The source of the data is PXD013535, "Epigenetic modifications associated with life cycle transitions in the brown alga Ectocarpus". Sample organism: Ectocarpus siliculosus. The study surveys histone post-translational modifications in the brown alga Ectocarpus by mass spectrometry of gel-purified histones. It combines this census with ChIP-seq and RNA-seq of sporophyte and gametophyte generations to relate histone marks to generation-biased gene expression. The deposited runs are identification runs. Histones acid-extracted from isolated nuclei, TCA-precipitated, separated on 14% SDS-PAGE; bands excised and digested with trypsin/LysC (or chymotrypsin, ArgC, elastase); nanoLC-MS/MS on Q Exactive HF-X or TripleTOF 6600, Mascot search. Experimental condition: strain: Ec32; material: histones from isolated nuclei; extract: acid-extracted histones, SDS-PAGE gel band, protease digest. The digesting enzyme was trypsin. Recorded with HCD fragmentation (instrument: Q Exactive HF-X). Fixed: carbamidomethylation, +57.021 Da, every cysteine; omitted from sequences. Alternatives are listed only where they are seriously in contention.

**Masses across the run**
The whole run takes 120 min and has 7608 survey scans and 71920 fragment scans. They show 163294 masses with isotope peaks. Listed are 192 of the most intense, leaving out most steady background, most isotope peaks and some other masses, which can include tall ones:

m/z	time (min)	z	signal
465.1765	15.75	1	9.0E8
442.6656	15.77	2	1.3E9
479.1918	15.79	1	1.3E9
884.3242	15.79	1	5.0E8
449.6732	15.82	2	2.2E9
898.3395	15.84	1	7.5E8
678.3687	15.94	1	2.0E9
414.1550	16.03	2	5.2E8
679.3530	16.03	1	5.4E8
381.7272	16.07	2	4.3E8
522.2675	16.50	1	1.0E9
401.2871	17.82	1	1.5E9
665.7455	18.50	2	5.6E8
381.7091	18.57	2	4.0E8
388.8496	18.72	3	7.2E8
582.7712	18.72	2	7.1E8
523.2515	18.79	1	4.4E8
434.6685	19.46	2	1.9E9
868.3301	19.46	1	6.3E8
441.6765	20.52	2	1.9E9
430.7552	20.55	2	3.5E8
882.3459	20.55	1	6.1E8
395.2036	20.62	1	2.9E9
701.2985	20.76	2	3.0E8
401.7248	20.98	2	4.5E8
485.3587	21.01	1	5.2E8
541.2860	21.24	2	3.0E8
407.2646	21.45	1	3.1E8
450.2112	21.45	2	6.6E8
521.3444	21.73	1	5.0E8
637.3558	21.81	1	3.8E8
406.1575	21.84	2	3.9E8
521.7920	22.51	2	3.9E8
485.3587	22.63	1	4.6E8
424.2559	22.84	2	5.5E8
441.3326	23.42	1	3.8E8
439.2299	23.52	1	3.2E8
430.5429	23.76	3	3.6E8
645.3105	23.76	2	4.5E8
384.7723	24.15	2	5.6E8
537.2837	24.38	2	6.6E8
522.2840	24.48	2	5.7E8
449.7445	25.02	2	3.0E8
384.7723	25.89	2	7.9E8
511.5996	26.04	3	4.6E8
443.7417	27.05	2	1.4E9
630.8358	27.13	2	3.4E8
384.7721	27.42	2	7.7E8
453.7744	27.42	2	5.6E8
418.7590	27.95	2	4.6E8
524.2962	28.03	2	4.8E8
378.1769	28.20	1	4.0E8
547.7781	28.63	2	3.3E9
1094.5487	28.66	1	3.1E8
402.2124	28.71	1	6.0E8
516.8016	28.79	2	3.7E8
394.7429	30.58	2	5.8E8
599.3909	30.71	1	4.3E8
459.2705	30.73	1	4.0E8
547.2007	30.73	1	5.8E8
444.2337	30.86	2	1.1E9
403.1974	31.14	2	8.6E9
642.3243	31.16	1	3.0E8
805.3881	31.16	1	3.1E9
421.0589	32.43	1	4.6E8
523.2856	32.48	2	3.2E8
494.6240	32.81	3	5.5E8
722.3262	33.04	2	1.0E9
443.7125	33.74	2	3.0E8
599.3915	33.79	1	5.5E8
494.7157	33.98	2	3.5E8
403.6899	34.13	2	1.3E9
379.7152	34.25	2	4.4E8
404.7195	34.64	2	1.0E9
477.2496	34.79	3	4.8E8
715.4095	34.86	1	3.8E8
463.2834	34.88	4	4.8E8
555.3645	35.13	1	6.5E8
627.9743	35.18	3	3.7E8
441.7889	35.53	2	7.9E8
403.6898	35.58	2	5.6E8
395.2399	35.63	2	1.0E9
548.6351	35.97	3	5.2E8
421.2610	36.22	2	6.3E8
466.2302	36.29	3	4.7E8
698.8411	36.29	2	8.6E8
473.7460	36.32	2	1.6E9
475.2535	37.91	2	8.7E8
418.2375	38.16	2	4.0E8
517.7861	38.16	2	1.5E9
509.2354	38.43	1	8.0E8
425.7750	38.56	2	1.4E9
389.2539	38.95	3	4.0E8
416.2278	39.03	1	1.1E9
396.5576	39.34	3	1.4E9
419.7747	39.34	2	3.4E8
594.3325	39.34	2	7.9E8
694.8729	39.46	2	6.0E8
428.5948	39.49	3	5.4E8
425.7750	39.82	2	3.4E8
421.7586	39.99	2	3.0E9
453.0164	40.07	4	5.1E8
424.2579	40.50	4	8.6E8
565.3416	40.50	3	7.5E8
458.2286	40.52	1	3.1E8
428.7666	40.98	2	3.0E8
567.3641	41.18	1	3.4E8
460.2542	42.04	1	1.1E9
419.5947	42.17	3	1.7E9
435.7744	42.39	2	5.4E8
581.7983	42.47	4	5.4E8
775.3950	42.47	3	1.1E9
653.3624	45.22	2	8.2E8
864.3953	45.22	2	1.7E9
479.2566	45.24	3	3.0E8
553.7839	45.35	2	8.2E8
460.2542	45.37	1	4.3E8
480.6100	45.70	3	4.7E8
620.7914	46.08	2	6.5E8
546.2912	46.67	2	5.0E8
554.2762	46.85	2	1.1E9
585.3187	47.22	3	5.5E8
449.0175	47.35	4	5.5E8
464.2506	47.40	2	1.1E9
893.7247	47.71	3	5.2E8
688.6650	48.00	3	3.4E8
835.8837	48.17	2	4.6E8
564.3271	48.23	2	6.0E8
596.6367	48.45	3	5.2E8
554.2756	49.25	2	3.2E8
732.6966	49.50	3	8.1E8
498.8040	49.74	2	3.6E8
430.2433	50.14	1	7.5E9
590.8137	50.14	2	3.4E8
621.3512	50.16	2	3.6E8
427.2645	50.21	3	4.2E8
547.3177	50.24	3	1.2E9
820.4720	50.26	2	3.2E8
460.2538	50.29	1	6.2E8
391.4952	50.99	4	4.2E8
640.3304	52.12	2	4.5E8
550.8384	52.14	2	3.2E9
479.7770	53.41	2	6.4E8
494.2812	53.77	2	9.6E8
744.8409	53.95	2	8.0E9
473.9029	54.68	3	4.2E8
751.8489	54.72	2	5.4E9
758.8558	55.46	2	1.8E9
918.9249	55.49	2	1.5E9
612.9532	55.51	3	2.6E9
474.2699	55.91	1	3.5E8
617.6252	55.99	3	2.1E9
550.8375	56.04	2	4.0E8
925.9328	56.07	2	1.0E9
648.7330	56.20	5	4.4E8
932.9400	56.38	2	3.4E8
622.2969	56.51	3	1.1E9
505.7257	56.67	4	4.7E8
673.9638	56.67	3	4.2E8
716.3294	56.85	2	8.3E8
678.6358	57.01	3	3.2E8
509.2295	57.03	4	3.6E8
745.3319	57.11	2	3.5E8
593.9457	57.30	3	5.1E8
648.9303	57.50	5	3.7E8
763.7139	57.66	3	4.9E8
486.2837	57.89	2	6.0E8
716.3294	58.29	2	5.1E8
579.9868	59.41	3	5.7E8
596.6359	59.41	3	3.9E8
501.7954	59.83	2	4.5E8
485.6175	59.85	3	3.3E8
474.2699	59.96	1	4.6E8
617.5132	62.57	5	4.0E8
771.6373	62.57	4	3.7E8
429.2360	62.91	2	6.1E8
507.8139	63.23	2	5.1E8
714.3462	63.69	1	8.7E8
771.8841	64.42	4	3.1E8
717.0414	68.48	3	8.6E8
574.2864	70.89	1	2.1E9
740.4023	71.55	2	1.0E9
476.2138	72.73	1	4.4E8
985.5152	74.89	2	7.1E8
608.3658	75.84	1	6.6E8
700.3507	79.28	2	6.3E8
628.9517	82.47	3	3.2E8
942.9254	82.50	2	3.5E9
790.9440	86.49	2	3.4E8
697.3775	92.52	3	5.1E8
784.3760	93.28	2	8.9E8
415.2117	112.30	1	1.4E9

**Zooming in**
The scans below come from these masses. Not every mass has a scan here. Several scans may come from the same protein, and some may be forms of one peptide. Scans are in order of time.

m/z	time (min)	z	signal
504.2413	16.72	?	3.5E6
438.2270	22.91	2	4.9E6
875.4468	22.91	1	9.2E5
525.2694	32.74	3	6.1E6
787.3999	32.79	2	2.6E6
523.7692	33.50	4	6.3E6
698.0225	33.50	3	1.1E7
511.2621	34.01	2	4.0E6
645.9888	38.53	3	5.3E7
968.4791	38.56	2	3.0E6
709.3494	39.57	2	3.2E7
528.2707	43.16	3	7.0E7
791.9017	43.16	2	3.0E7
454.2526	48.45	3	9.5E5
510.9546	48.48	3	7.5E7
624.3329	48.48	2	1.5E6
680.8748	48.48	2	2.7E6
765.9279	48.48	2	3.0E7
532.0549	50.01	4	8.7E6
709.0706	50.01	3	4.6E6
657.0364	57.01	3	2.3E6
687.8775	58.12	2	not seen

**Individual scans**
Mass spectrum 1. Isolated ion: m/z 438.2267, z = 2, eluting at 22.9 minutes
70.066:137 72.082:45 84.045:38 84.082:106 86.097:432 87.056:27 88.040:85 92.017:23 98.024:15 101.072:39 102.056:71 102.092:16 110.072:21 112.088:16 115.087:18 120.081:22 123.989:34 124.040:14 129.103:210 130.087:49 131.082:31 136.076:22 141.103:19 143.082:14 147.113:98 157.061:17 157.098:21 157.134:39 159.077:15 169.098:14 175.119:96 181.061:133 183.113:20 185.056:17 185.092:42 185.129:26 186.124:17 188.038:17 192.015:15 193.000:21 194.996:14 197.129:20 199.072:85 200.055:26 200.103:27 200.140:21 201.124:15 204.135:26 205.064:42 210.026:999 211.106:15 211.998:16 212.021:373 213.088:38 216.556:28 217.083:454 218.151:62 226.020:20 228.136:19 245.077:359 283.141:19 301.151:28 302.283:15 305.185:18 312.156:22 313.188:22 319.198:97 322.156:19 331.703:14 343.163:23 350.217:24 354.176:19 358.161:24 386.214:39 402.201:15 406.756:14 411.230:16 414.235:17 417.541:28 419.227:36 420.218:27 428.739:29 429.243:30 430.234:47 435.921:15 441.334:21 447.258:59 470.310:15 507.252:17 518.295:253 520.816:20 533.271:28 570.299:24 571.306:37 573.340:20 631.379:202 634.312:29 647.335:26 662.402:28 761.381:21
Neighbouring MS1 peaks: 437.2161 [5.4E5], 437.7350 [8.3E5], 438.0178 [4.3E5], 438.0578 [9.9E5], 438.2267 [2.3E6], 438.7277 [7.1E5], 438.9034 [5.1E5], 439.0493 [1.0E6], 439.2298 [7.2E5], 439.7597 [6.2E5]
Top hit: DELAQTAK
Est. probability: 0.99
Protein: Fructose-bisphosphate aldolase (FBA1, D7FNZ9)
Peak labels: 147.11 y1; 218.15 y2; 319.20 y3; 447.26 y4; 518.30 y5; 631.38 y6; 245.08 b2; 358.16 b3; 129.10 y1-H2O; 130.09 y1-NH3; 200.14 y2-H2O; 201.12 y2-NH3; 429.24 y4-H2O; 430.23 y4-NH3; 88.04 a1; 217.08 a2; 283.14 int. AQT-H2O; 301.15 int. AQT; 313.19 int. LAQ; 414.24 int. LAQT; 84.05 imm. E-H2O; 84.08 imm. K-NH3; 86.10 imm. L/I; 101.07 imm. Q; 102.06 imm. E

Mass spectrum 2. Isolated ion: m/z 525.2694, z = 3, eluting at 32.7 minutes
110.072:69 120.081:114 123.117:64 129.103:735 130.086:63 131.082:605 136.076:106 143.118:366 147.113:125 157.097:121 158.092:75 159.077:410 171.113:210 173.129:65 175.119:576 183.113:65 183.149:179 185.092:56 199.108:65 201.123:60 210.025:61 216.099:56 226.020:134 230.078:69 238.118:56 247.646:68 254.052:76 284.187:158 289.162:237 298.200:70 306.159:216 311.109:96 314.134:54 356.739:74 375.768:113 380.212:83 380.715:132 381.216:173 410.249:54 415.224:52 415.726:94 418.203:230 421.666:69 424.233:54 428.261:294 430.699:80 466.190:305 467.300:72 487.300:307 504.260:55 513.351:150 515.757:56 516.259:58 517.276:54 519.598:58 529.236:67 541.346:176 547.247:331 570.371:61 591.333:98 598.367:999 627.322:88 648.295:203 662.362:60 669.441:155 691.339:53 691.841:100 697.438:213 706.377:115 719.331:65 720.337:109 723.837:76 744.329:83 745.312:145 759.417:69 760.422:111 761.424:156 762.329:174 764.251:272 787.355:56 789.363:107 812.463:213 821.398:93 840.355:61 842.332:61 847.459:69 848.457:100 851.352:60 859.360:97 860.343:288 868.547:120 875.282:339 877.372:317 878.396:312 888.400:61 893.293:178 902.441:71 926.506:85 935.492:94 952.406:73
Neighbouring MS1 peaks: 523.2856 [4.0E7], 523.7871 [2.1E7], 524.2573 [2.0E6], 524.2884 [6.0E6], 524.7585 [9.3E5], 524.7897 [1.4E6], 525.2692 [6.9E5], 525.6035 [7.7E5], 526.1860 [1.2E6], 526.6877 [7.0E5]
Top hit: RLASIGVDNTEENR
Est. probability: 0.99
Protein: Fructose-bisphosphate aldolase (FBA1, D7FNZ9)
Peak labels: 175.12 y1; 289.16 y2; 418.20 y3; 547.25 y4; 648.30 y5; 877.37 y7; 428.26 b4; 541.35 b5; 598.37 b6; 697.44 b7; 812.46 b8; 926.51 b9; 158.09 y1-NH3; 529.24 y4-H2O; 744.33 y6-H2O; 745.31 y6-NH3; 859.36 y7-H2O; 860.34 y7-NH3; 410.25 b4-H2O; 691.34 b13-H2O(2+); 513.35 a5; 570.37 a6; 669.44 a7; 519.60 precursor-NH3(3+)

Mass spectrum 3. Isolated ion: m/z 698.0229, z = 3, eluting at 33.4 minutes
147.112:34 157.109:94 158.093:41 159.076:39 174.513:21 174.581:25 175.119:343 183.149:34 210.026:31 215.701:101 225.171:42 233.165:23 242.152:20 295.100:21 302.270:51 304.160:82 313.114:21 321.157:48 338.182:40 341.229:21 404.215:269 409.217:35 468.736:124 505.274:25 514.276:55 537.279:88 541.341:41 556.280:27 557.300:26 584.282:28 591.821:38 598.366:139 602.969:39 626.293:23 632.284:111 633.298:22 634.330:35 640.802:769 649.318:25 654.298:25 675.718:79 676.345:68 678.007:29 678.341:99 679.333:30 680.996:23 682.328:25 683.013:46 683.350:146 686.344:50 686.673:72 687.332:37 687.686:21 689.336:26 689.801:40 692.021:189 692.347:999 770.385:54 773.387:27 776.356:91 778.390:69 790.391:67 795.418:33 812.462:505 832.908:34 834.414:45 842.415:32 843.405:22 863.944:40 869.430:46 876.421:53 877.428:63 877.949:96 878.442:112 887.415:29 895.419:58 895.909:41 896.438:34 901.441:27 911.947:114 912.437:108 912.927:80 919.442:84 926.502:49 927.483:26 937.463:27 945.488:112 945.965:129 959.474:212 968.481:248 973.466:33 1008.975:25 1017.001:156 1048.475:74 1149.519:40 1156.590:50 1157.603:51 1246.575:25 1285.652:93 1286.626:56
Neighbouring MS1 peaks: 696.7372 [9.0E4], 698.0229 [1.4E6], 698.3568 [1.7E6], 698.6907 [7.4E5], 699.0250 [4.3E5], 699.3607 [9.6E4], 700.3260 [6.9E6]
Compared with scan 2, the neutral mass is about 518.26 Da heavier. The peaks in common include scan 2's b5, b6, b8, b9 and y1.
Top hit: RLASIGVDNTEENRQAYR
Est. probability: 0.99
Protein: Fructose-bisphosphate aldolase (FBA1, D7FNZ9)
Peak labels: 175.12 y1; 338.18 y2; 409.22 y3; 537.28 y4; 404.22 y6(2+); 468.74 y7(2+); 640.80 y10(2+); 776.36 y13(2+); 832.91 y14(2+); 876.42 y15(2+); 911.95 y16(2+); 968.48 y17(2+); 341.23 b3; 541.34 b5; 598.37 b6; 812.46 b8; 926.50 b9; 514.28 b10(2+); 1156.59 b11; 1285.65 b12; 778.39 b14(2+); 842.42 b15(2+); 877.95 b16(2+); 959.47 b17(2+); 157.11 y1-H2O; 158.09 y1-NH3; 321.16 y2-NH3; 676.35 y5-NH3; 790.39 y6-NH3; 919.44 y7-NH3; 1048.48 y8-NH3; 1149.52 y9-NH3; 632.28 y10-NH3(2+); 689.80 y11-NH3(2+); 505.27 b10-H2O(2+); 634.33 b12-H2O(2+); 869.43 b16-NH3(2+); 692.02 precursor-H2O(3+); 692.35 precursor-NH3(3+); 159.08 int. AS; 1157.60 b11+i

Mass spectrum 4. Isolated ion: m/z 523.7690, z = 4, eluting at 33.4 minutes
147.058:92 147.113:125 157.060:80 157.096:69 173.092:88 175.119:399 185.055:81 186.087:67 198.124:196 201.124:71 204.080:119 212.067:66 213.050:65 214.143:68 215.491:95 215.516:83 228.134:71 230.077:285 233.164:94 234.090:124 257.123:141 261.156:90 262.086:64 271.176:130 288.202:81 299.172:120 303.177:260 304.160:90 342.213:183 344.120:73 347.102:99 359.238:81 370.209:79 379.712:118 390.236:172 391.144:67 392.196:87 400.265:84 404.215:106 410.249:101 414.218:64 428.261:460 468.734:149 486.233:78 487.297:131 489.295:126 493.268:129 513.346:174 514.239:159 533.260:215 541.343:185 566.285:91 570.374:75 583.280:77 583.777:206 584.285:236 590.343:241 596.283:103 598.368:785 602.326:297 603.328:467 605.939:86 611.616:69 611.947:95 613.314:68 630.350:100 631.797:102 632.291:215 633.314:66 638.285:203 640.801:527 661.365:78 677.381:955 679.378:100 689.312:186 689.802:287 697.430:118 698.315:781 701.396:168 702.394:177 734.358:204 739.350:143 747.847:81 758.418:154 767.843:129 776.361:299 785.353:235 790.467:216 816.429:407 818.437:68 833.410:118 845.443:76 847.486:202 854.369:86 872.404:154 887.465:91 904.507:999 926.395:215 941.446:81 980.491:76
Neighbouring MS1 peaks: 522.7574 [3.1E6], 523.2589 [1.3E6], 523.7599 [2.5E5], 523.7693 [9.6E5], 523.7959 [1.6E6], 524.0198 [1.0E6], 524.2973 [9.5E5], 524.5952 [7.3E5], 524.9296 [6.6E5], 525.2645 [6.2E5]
The same neutral mass as scan 3, in a different charge state and at about the same time. The peaks in common include that scan's b5, b6, y1, y6(2+), y7(2+), y10(2+) and y13(2+).
Top hit: RLASIGVDNTEENRQAYR
Est. probability: 0.99
Protein: Fructose-bisphosphate aldolase (FBA1, D7FNZ9)
Peak labels: 175.12 y1; 404.22 y6(2+); 468.73 y7(2+); 533.26 y8(2+); 583.78 y9(2+); 640.80 y10(2+); 698.32 y11(2+); 747.85 y12(2+); 776.36 y13(2+); 428.26 b4; 541.34 b5; 271.18 b5(2+); 598.37 b6; 697.43 b7; 392.20 y3-NH3; 631.80 y10-H2O(2+); 632.29 y10-NH3(2+); 689.31 y11-H2O(2+); 689.80 y11-NH3(2+); 767.84 y13-NH3(2+); 410.25 b4-H2O; 833.41 b15-H2O(2+); 400.27 a4; 513.35 a5; 570.37 a6
Another precursor seems to contribute: AAGGLSTVGSVK, charge 2, m/z 523.80; its peaks: 147.11 y1; 257.12 b4; 370.21 b5; 390.24 y4; 677.38 y7; 790.47 y8; 847.49 y9; 904.51 y10

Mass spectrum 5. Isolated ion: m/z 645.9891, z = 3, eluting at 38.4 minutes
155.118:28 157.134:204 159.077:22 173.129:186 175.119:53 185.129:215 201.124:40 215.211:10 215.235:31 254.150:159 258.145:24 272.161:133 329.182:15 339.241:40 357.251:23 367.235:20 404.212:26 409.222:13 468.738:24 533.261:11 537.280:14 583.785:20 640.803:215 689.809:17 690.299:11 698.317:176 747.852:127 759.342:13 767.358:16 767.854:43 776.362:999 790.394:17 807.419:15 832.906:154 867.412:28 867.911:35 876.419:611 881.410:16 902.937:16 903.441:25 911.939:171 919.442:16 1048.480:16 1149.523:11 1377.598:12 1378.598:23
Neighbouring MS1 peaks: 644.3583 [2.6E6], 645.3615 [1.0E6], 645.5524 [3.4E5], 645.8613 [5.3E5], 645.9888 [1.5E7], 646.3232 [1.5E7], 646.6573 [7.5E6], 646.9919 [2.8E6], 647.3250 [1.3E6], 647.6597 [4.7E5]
Compared with scan 3, the neutral mass is about 156.10 Da lighter. The peaks in common include scan 3's y4, y6(2+), y7(2+), y10(2+), y13(2+), y14(2+), y15(2+) and y16(2+). Shifted by that mass: that scan's b3 to 185.13 (b2 here).
Top hit: LASIGVDNTEENRQAYR
Est. probability: 0.99
Protein: Fructose-bisphosphate aldolase (FBA1, D7FNZ9)
Peak labels: 175.12 y1; 409.22 y3; 537.28 y4; 807.42 y6; 404.21 y6(2+); 468.74 y7(2+); 533.26 y8(2+); 583.79 y9(2+); 640.80 y10(2+); 698.32 y11(2+); 747.85 y12(2+); 776.36 y13(2+); 832.91 y14(2+); 876.42 y15(2+); 911.94 y16(2+); 185.13 b2; 272.16 b3; 790.39 y6-NH3; 919.44 y7-NH3; 1048.48 y8-NH3; 1149.52 y9-NH3; 1378.60 y11-NH3; 689.81 y11-NH3(2+); 767.36 y13-H2O(2+); 767.85 y13-NH3(2+); 867.41 y15-H2O(2+); 867.91 y15-NH3(2+); 902.94 y16-H2O(2+); 254.15 b3-H2O; 367.24 b4-H2O; 157.13 a2; 159.08 int. AS; 173.13 int. SI-CO; 201.12 int. SI; 258.15 int. SIG; 329.18 int. ASIG; 903.44 y16-H2O(2+)+i

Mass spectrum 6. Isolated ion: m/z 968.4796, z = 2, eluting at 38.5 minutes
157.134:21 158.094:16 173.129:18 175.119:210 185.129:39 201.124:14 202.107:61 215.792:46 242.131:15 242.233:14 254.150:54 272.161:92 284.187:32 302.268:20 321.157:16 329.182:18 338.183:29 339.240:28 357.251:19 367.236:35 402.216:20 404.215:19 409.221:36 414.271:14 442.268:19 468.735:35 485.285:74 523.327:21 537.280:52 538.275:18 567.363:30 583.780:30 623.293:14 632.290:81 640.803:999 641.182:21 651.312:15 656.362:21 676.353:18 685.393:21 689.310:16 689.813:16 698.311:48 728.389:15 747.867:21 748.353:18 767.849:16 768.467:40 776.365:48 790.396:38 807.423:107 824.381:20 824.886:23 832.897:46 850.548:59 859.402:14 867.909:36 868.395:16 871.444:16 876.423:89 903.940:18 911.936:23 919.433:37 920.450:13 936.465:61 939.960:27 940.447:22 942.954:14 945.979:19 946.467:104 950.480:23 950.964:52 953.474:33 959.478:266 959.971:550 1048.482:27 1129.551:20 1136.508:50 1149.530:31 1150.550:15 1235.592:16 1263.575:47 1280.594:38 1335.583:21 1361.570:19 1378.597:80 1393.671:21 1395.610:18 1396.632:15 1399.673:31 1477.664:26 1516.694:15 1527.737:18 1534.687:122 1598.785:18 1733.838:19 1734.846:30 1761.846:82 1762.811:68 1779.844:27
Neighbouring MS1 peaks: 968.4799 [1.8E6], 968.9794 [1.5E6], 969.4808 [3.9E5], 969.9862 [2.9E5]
The same neutral mass as scan 5, at another charge and at about the same time. The peaks in common include scan 5's y6, y9(2+), y10(2+), y11(2+), y13(2+), y14(2+), y15(2+) and y16(2+).
Top hit: LASIGVDNTEENRQAYR
Est. probability: 0.99
Protein: Fructose-bisphosphate aldolase (FBA1, D7FNZ9)
Peak labels: 175.12 y1; 338.18 y2; 409.22 y3; 537.28 y4; 807.42 y6; 936.47 y7; 583.78 y9(2+); 1280.59 y10; 640.80 y10(2+); 1395.61 y11; 698.31 y11(2+); 776.37 y13(2+); 832.90 y14(2+); 876.42 y15(2+); 911.94 y16(2+); 185.13 b2; 272.16 b3; 442.27 b5; 656.36 b7; 871.44 b9; 1129.55 b11; 1399.67 b13; 1527.74 b14; 1598.79 b15; 1761.85 b16; 158.09 y1-NH3; 321.16 y2-NH3; 676.35 y5-NH3; 790.40 y6-NH3; 919.43 y7-NH3; 1048.48 y8-NH3; 1149.53 y9-NH3; 1263.58 y10-NH3; 632.29 y10-NH3(2+); 1378.60 y11-NH3; 689.31 y11-H2O(2+); 689.81 y11-NH3(2+); 1477.66 y12-NH3; 1534.69 y13-NH3; 767.85 y13-NH3(2+); 824.38 y14-NH3(2+); 1733.84 y15-H2O; 867.91 y15-NH3(2+); 254.15 b3-H2O; 367.24 b4-H2O; 523.33 b6-H2O; 157.13 a2; 414.27 a5; 959.48 precursor-H2O(2+); 959.97 precursor-NH3(2+); 173.13 int. SI-CO; 201.12 int. SI; 329.18 int. ASIG; 824.89 y14-NH3(2+)+i; 1734.85 y15-H2O+i

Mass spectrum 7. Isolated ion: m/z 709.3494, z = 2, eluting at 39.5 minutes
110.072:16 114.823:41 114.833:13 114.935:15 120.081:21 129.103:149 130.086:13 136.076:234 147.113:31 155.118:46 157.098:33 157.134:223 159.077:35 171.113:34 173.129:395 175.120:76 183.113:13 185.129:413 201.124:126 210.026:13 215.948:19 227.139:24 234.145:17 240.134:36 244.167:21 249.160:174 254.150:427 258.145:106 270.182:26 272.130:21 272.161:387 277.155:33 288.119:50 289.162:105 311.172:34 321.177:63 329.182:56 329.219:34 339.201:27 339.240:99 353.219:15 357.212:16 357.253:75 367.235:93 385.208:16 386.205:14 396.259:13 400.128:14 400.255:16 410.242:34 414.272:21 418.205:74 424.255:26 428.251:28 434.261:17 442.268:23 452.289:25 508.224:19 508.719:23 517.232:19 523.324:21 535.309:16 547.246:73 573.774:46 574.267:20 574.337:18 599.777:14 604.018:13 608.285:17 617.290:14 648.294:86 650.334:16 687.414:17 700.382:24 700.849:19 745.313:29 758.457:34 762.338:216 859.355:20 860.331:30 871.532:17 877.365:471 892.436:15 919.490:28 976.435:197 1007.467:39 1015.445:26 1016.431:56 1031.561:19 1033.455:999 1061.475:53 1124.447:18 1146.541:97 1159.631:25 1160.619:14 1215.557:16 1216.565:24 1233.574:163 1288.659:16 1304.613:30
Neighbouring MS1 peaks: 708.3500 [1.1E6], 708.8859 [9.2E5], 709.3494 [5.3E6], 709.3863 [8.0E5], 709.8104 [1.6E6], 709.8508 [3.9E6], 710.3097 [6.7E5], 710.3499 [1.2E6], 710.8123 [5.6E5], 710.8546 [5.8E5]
Relative to scan 2, this peptide measures about 156.10 Da lighter. The peaks in common include that scan's y1, y2, y3, y4, y5 and y7. Shifted by that mass: scan 2's b4 to 272.16 (b3 here), b6 to 442.27 (b5 here).
Top hit: LASIGVDNTEENR
Est. probability: 0.99
Protein: Fructose-bisphosphate aldolase (FBA1, D7FNZ9)
Peak labels: 175.12 y1; 289.16 y2; 418.21 y3; 547.25 y4; 648.29 y5; 762.34 y6; 877.37 y7; 976.44 y8; 1033.46 y9; 517.23 y9(2+); 1146.54 y10; 573.77 y10(2+); 1233.57 y11; 617.29 y11(2+); 1304.61 y12; 185.13 b2; 272.16 b3; 442.27 b5; 745.31 y6-NH3; 859.36 y7-H2O; 1015.45 y9-H2O; 1016.43 y9-NH3; 508.22 y9-H2O(2+); 508.72 y9-NH3(2+); 1215.56 y11-H2O; 608.29 y11-H2O(2+); 254.15 b3-H2O; 367.24 b4-H2O; 424.26 b5-H2O; 523.32 b6-H2O; 157.13 a2; 244.17 a3; 414.27 a5; 129.10 int. GV-CO; 157.10 int. GV; 159.08 int. AS; 171.11 int. IG; 173.13 int. SI-CO; 183.11 int. SI-H2O; 201.12 int. SI; 270.18 int. IGV; 329.18 int. ASIG; 357.21 int. SIGV; 385.21 int. IGVD
Another precursor seems to contribute: KEQCLALGTQLR, charge 2, m/z 708.89; its peaks: 258.15 b2; 386.21 b3; 687.41 y6; 758.46 y7; 871.53 y8; 1159.63 y10

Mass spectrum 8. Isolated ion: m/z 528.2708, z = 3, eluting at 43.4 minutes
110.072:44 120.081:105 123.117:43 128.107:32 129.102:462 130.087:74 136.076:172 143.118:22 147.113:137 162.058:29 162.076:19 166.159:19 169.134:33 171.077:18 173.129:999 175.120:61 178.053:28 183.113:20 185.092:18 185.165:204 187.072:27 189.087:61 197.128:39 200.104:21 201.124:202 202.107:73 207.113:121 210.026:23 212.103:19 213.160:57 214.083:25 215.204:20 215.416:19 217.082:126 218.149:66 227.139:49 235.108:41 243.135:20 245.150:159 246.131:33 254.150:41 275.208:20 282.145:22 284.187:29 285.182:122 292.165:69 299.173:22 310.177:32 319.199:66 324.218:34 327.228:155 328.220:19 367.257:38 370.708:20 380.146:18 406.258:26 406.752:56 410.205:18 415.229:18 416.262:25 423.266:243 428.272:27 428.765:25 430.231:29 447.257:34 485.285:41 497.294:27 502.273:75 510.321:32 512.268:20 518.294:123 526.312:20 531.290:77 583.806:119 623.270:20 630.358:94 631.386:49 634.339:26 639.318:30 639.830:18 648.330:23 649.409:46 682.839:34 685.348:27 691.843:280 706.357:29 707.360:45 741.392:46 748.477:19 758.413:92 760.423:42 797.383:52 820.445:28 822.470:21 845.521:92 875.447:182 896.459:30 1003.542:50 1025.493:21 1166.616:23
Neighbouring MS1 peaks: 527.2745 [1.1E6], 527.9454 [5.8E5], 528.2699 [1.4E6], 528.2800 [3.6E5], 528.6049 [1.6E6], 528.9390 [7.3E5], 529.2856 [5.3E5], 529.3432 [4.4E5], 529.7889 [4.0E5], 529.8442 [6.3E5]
Compared with scan 1, this peptide measures about 707.35 Da heavier. Recurring here: scan 1's y1, y2, y3, y4, y5 and y6.
Top hit: SLSEYKDELAQTAK
Est. probability: 0.99
Protein: Fructose-bisphosphate aldolase (FBA1, D7FNZ9)
Peak labels: 147.11 y1; 218.15 y2; 319.20 y3; 447.26 y4; 518.29 y5; 631.39 y6; 760.42 y7; 875.45 y8; 1003.54 y9; 502.27 y9(2+); 1166.62 y10; 583.81 y10(2+); 648.33 y11(2+); 691.84 y12(2+); 201.12 b2; 129.10 y1-H2O; 130.09 y1-NH3; 430.23 y4-NH3; 639.32 y11-H2O(2+); 682.84 y12-H2O(2+); 183.11 b2-H2O; 173.13 a2; 189.09 int. SE-CO; 200.10 int. AQ; 217.08 int. SE; 243.14 int. EL; 292.17 int. YK; 380.15 int. SEY; 136.08 imm. Y

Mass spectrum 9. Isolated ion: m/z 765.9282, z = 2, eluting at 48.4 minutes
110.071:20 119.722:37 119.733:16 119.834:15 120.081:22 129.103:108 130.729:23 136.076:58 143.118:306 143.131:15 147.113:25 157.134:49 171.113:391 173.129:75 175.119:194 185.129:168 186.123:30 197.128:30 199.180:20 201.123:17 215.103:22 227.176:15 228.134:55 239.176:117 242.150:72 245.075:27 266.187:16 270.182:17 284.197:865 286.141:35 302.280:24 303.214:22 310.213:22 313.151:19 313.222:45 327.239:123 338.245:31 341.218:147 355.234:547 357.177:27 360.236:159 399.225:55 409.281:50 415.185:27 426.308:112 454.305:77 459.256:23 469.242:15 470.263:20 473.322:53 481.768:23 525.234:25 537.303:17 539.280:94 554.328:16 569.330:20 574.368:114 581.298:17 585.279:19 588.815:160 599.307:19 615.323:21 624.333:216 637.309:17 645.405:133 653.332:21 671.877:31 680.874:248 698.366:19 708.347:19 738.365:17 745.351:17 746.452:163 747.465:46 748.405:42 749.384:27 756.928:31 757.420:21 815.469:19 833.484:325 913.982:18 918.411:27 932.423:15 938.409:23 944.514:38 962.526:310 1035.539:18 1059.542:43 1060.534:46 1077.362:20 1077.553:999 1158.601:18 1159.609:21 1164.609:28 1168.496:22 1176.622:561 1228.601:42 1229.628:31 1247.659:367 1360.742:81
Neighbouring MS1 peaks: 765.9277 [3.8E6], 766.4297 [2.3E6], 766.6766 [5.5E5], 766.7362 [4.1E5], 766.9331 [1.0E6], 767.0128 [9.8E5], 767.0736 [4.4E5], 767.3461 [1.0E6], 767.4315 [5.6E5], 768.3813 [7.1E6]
Top hit: GILAVDESTATIGKR
Est. probability: 0.99
Protein: Fructose-bisphosphate aldolase (FBA1, D7FNZ9)
Peak labels: 175.12 y1; 303.21 y2; 360.24 y3; 473.32 y4; 574.37 y5; 645.41 y6; 746.45 y7; 833.48 y8; 962.53 y9; 481.77 y9(2+); 1077.55 y10; 539.28 y10(2+); 1176.62 y11; 588.82 y11(2+); 1247.66 y12; 624.33 y12(2+); 1360.74 y13; 680.87 y13(2+); 171.11 b2; 284.20 b3; 355.23 b4; 454.31 b5; 569.33 b6; 698.37 b7; 815.47 y8-H2O; 944.51 y9-H2O; 1059.54 y10-H2O; 1060.53 y10-NH3; 1158.60 y11-H2O; 615.32 y12-H2O(2+); 266.19 b3-H2O; 143.12 a2; 327.24 a4; 426.31 a5; 756.93 precursor-H2O(2+); 757.42 precursor-NH3(2+); 157.13 int. LA-CO; 185.13 int. LA; 186.12 int. GK; 199.18 int. IL-CO; 215.10 int. VD; 227.18 int. IL; 245.08 int. DE; 286.14 int. AVD; 399.23 int. LAVD; 415.19 int. AVDE; 1159.61 y11-H2O+i

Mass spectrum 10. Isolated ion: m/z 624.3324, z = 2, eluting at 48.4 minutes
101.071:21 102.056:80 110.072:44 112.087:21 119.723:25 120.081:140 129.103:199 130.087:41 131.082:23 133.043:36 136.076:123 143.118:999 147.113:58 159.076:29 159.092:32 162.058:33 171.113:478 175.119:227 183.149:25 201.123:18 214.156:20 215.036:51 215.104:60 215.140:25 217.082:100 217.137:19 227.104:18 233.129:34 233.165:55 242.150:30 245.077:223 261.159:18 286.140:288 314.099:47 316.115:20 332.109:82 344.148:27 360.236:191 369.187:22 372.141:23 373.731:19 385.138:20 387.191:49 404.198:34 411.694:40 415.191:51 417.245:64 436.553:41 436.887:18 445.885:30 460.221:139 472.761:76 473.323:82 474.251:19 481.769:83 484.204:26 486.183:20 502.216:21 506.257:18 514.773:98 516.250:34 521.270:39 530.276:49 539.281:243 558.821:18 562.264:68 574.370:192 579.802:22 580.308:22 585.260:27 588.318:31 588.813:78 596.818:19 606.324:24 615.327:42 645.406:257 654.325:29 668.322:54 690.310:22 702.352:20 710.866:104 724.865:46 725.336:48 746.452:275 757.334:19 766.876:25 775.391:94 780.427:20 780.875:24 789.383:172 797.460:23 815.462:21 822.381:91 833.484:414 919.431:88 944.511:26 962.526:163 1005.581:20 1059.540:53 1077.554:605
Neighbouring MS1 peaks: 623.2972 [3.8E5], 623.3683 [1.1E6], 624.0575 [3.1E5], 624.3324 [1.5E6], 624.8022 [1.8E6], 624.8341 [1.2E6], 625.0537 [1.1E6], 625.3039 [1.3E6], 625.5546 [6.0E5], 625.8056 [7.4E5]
Against scan 9, the neutral mass is about 283.19 Da lighter. The two peak together, so the shorter may have broken off the longer in the ion source. The peaks in common include scan 9's y6, y7, y8, y9, y9(2+), y10, y10(2+) and y11(2+). Shifted by that mass: scan 9's b5 to 171.11 (b2 here), b6 to 286.14 (b3 here).
Top hit: AVDESTATIGKR
Est. probability: 0.99
Protein: Fructose-bisphosphate aldolase (FBA1, D7FNZ9)
Peak labels: 175.12 y1; 360.24 y3; 473.32 y4; 574.37 y5; 645.41 y6; 746.45 y7; 373.73 y7(2+); 833.48 y8; 417.25 y8(2+); 962.53 y9; 481.77 y9(2+); 1077.55 y10; 539.28 y10(2+); 588.81 y11(2+); 171.11 b2; 286.14 b3; 502.22 b5; 944.51 y9-H2O; 472.76 y9-H2O(2+); 1059.54 y10-H2O; 530.28 y10-H2O(2+); 484.20 b5-H2O; 757.33 b8-H2O; 143.12 a2; 615.33 precursor-H2O(2+); 215.10 int. VD; 215.14 int. TI; 217.08 int. ES; 245.08 int. DE; 314.10 int. DES-H2O; 332.11 int. DES; 344.15 int. VDE; 102.06 imm. E; 112.09 imm. R-NH3

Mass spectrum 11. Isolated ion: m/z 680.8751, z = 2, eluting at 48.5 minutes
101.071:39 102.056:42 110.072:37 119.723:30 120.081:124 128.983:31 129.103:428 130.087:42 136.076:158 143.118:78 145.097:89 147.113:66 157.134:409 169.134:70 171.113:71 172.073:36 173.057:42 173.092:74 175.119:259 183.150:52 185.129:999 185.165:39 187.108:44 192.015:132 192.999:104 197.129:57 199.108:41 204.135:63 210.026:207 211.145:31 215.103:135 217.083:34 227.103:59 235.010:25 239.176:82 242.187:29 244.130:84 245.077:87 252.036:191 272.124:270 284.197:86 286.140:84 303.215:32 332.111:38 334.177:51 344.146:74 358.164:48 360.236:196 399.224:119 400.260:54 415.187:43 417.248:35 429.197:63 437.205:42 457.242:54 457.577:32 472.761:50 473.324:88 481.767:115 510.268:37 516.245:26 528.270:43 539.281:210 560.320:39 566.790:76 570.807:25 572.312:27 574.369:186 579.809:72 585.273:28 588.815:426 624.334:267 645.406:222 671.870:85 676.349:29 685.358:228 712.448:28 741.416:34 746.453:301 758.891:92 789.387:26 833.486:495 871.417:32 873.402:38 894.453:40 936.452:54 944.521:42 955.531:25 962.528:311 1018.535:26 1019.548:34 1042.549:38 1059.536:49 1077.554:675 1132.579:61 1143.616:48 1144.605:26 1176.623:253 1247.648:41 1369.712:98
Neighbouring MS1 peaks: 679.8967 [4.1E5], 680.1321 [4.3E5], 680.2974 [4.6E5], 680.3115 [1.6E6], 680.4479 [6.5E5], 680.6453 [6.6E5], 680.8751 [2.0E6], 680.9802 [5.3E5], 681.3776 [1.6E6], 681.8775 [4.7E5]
Relative to scan 10, the neutral mass is about 113.09 Da heavier. The two peak together, so the shorter may have broken off the longer in the ion source. The peaks in common include scan 10's y7, y8, y8(2+), y9, y9(2+), y10, y10(2+) and y11(2+). Shifted by that mass: that scan's b2 to 284.20 (b3 here), b3 to 399.22 (b4 here).
Top hit: LAVDESTATIGKR
Est. probability: 0.99
Protein: Fructose-bisphosphate aldolase (FBA1, D7FNZ9)
Peak labels: 175.12 y1; 303.22 y2; 360.24 y3; 473.32 y4; 574.37 y5; 645.41 y6; 746.45 y7; 833.49 y8; 417.25 y8(2+); 962.53 y9; 481.77 y9(2+); 1077.55 y10; 539.28 y10(2+); 1176.62 y11; 588.82 y11(2+); 624.33 y12(2+); 185.13 b2; 284.20 b3; 399.22 b4; 528.27 b5; 944.52 y9-H2O; 472.76 y9-H2O(2+); 1059.54 y10-H2O; 579.81 y11-H2O(2+); 157.13 a2; 671.87 precursor-H2O(2+); 143.12 int. AV-CO; 145.10 int. TA-CO; 171.11 int. AV; 173.09 int. TA; 187.11 int. VD-CO; 215.10 int. VD; 217.08 int. ES; 245.08 int. DE; 286.14 int. AVD; 332.11 int. DES; 344.15 int. VDE; 102.06 imm. E

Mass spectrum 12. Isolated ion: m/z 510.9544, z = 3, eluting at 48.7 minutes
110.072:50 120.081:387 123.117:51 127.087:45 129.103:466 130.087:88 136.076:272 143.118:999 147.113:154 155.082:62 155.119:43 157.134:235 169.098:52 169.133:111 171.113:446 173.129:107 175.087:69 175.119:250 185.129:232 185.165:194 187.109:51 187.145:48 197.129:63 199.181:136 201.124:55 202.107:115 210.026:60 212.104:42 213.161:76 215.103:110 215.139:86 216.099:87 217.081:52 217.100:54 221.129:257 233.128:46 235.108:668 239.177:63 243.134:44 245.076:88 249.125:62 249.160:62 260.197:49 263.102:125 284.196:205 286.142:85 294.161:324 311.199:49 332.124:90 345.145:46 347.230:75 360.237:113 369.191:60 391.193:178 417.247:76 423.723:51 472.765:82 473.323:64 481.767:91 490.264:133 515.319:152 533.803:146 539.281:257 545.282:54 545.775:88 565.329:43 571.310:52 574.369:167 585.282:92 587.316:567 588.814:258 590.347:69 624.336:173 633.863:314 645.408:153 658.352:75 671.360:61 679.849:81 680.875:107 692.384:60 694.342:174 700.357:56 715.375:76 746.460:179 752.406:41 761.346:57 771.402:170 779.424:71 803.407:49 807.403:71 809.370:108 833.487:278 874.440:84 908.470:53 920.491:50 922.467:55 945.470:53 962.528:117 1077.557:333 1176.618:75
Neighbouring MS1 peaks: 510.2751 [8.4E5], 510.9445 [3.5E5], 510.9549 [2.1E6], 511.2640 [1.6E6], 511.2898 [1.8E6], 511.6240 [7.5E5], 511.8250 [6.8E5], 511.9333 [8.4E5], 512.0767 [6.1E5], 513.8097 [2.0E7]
The same neutral mass as scan 9, at another charge and at about the same time. Recurring here: that scan's y9, y9(2+), y10, y10(2+), y11, y11(2+), y12(2+) and y13(2+).
Top hit: GILAVDESTATIGKR
Est. probability: 0.99
Protein: Fructose-bisphosphate aldolase (FBA1, D7FNZ9)
Peak labels: 175.12 y1; 360.24 y3; 473.32 y4; 574.37 y5; 645.41 y6; 746.46 y7; 833.49 y8; 417.25 y8(2+); 962.53 y9; 481.77 y9(2+); 1077.56 y10; 539.28 y10(2+); 1176.62 y11; 588.81 y11(2+); 624.34 y12(2+); 680.88 y13(2+); 171.11 b2; 284.20 b3; 472.77 y9-H2O(2+); 143.12 a2; 286.14 int. AVD

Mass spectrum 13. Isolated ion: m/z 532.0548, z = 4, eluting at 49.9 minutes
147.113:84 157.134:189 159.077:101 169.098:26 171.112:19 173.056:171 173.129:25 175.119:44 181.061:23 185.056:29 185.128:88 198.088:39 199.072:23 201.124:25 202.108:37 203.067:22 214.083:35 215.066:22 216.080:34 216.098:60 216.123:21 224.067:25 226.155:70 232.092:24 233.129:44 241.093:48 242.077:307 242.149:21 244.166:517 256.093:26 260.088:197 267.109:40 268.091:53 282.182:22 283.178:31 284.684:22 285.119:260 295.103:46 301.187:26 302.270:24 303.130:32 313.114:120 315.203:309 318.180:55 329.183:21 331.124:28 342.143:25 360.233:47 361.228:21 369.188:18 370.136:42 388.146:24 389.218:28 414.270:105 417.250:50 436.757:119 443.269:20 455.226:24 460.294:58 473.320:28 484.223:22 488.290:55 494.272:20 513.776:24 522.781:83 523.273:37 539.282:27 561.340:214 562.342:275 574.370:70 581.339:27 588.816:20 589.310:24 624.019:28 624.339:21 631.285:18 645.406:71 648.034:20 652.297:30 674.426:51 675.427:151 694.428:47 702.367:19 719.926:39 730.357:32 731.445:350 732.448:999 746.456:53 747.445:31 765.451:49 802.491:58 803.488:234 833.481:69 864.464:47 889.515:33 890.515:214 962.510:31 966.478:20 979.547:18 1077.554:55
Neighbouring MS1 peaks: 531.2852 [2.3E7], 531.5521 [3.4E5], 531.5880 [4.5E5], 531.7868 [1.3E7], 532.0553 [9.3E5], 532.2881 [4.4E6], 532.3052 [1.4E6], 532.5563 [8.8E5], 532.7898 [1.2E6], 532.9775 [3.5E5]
Compared with scan 9, this peptide measures about 594.35 Da heavier. Recurring here: that scan's y6, y7, y8, y9, y10, y10(2+), y11(2+) and y12(2+). Moved by the same mass: that scan's b2 to 765.45 (b9 here).
Top hit: AIAGPGKGILAVDESTATIGKR
Est. probability: 0.90
Protein: Fructose-bisphosphate aldolase (FBA1, D7FNZ9)
Peak labels: 175.12 y1; 360.23 y3; 473.32 y4; 574.37 y5; 645.41 y6; 746.46 y7; 833.48 y8; 417.25 y8(2+); 962.51 y9; 1077.55 y10; 539.28 y10(2+); 588.82 y11(2+); 624.34 y12(2+); 624.02 y19(3+); 185.13 b2; 765.45 b9; 318.18 b8-NH3(2+); 747.45 b9-H2O; 157.13 a2
Another precursor seems to contribute: GDSAGLFVAPK, charge 2, m/z 531.29; its peaks: 147.11 y1; 173.06 b2; 244.17 y2; 260.09 b3; 315.20 y3; 331.12 b4; 388.15 b5; 414.27 y4; 561.34 y5; 674.43 y6; 731.45 y7; 889.52 y9

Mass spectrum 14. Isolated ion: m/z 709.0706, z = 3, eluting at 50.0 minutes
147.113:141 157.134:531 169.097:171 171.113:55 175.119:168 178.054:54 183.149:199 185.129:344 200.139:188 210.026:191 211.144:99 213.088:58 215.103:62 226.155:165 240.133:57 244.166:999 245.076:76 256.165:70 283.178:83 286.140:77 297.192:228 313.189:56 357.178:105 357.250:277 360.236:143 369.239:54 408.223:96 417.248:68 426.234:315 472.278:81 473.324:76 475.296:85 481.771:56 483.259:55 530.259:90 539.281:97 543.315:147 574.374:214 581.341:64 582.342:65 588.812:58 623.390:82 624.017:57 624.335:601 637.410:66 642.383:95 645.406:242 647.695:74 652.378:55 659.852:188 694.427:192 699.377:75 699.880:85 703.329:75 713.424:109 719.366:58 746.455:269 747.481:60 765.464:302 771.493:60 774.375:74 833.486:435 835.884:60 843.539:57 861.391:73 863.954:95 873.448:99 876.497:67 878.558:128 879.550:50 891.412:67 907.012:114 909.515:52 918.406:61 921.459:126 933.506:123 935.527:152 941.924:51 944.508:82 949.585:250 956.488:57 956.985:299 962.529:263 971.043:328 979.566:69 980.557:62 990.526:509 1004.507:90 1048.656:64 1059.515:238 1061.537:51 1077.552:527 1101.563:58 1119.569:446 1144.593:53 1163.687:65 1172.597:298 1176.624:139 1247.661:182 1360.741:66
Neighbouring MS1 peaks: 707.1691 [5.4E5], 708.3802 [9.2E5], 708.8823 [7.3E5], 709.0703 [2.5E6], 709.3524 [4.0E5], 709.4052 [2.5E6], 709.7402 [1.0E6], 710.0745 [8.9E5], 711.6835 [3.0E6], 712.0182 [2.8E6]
The same neutral mass as scan 13, in a different charge state and at about the same time. Recurring here: that scan's y8, y8(2+), y9, y10, y10(2+), y11(2+), y12(2+) and y19(3+).
Top hit: AIAGPGKGILAVDESTATIGKR
Est. probability: 0.99
Protein: Fructose-bisphosphate aldolase (FBA1, D7FNZ9)
Peak labels: 175.12 y1; 360.24 y3; 473.32 y4; 574.37 y5; 645.41 y6; 746.46 y7; 833.49 y8; 417.25 y8(2+); 962.53 y9; 481.77 y9(2+); 1077.55 y10; 539.28 y10(2+); 1176.62 y11; 588.81 y11(2+); 1247.66 y12; 624.34 y12(2+); 1360.74 y13; 907.01 y18(2+); 935.53 y19(2+); 624.02 y19(3+); 971.04 y20(2+); 647.70 y20(3+); 185.13 b2; 256.17 b3; 313.19 b4; 652.38 b8; 765.46 b9; 878.56 b10; 949.59 b11; 475.30 b11(2+); 1048.66 b12; 1163.69 b13; 582.34 b13(2+); 944.51 y9-H2O; 157.13 a2; 171.11 int. GI; 215.10 int. VD; 245.08 int. DE; 283.18 int. PGK; 286.14 int. AVD

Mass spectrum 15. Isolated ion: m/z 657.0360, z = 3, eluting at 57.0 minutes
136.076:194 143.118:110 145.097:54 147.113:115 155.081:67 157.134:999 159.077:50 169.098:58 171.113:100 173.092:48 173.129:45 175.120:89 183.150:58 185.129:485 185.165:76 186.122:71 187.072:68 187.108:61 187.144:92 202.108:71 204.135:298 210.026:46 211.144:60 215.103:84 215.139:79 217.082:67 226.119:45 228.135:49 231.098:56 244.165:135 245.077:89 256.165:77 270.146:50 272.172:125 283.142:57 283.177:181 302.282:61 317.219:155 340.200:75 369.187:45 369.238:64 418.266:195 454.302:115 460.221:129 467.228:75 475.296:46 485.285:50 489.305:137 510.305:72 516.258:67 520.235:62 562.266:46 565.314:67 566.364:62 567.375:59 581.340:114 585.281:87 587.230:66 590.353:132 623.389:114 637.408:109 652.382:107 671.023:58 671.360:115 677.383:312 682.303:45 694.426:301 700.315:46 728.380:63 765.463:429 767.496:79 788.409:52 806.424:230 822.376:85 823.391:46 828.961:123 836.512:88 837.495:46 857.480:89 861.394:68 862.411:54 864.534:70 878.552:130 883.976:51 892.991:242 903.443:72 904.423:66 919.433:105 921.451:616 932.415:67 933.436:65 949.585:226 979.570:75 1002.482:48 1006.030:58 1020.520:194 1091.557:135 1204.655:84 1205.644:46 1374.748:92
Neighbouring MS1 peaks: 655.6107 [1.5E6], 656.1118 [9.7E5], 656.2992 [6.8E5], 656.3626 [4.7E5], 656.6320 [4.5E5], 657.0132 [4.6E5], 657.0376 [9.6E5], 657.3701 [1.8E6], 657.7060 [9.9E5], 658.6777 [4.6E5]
Against scan 14, this peptide measures about 156.10 Da lighter. Recurring here: scan 14's b2, b3, b8, b9, b10, b11 and b11(2+). Moved by the same mass: scan 14's y3 to 204.14 (y2 here), y4 to 317.22 (y3 here), y5 to 418.27 (y4 here), y6 to 489.31 (y5 here), y7 to 590.35 (y6 here).
Top hit: AIAGPGKGILAVDESTATIGK
Est. probability: 0.99
Protein: Fructose-bisphosphate aldolase (FBA1, D7FNZ9)
Peak labels: 147.11 y1; 204.14 y2; 317.22 y3; 418.27 y4; 489.31 y5; 590.35 y6; 677.38 y7; 806.42 y8; 921.45 y9; 1020.52 y10; 1091.56 y11; 1204.66 y12; 1374.75 y14; 828.96 y17(2+); 857.48 y18(2+); 892.99 y19(2+); 185.13 b2; 256.17 b3; 652.38 b8; 765.46 b9; 878.55 b10; 949.59 b11; 475.30 b11(2+); 186.12 y2-H2O; 187.11 y2-NH3; 788.41 y8-H2O; 903.44 y9-H2O; 904.42 y9-NH3; 883.98 y19-H2O(2+); 157.13 a2; 143.12 int. GI-CO; 145.10 int. TA-CO; 155.08 int. GP; 171.11 int. GI; 173.09 int. TA; 187.14 int. TI-CO; 215.10 int. VD; 215.14 int. TI; 217.08 int. ES; 226.12 int. AGP; 245.08 int. DE; 283.14 int. AGPG; 283.18 int. PGK; 340.20 int. GPGK; 566.36 int. PGKGIL

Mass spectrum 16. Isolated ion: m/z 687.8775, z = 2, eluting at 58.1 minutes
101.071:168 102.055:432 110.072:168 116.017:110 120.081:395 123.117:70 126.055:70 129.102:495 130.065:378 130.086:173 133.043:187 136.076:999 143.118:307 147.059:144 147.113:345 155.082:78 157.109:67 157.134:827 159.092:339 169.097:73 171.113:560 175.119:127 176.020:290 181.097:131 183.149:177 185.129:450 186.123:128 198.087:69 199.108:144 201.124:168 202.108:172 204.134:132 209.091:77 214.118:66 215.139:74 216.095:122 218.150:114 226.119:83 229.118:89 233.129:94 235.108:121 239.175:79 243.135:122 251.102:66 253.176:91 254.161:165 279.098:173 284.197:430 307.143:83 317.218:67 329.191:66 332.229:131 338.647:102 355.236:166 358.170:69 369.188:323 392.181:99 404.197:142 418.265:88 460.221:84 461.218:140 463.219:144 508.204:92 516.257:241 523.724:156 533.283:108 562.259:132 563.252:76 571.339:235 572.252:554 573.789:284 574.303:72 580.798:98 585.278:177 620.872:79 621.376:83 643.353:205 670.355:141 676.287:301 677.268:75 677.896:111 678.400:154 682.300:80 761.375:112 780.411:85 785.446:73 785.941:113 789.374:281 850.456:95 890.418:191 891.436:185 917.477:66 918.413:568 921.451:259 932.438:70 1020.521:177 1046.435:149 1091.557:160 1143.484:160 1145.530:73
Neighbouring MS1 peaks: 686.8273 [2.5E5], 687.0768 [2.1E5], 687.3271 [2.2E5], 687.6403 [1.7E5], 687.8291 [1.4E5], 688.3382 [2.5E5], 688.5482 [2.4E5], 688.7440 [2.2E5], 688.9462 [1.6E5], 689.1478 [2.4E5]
Compared with scan 12, the neutral mass is about 156.10 Da lighter. Recurring here: scan 12's b2 and b3. Moved by the same mass: scan 12's y3 to 204.13 (y2 here), y4 to 317.22 (y3 here), y5 to 418.27 (y4 here), y10 to 921.45 (y9 here), y11 to 1020.52 (y10 here).
Top hit: GILAVDESTATIGK
Est. probability: 0.99
Protein: Fructose-bisphosphate aldolase (FBA1, D7FNZ9)
Peak labels: 147.11 y1; 204.13 y2; 317.22 y3; 418.27 y4; 921.45 y9; 1020.52 y10; 1091.56 y11; 171.11 b2; 284.20 b3; 355.24 b4; 129.10 y1-H2O; 130.09 y1-NH3; 186.12 y2-H2O; 143.12 a2; 102.06 imm. E

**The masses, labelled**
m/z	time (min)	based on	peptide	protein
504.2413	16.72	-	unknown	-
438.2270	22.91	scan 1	DELAQTAK	FBA1
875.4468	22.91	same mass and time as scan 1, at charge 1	DELAQTAK	FBA1
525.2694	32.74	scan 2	RLASIGVDNTEENR	FBA1
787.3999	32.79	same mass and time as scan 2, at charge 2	RLASIGVDNTEENR	FBA1
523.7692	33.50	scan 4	RLASIGVDNTEENRQAYR	FBA1
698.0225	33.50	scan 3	RLASIGVDNTEENRQAYR	FBA1
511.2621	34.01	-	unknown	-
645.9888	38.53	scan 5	LASIGVDNTEENRQAYR	FBA1
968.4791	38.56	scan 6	LASIGVDNTEENRQAYR	FBA1
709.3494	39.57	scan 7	LASIGVDNTEENR	FBA1
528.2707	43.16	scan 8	SLSEYKDELAQTAK	FBA1
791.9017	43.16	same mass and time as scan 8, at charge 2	SLSEYKDELAQTAK	FBA1
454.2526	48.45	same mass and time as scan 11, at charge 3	LAVDESTATIGKR	FBA1
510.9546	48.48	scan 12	GILAVDESTATIGKR	FBA1
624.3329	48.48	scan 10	AVDESTATIGKR	FBA1
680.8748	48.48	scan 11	LAVDESTATIGKR	FBA1
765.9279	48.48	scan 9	GILAVDESTATIGKR	FBA1
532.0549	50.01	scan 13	AIAGPGKGILAVDESTATIGKR	FBA1
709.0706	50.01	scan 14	AIAGPGKGILAVDESTATIGKR	FBA1
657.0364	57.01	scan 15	AIAGPGKGILAVDESTATIGK	FBA1
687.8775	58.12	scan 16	GILAVDESTATIGK	FBA1

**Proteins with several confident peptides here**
- Scans 1, 2, 3, 4, 5, 6, 7, 8, 9, 10, 11, 12, 13, 14, 15 and 16: 12 peptides of Fructose-bisphosphate aldolase (FBA1, D7FNZ9). These scans cover residues 42-94 of its 397 residues.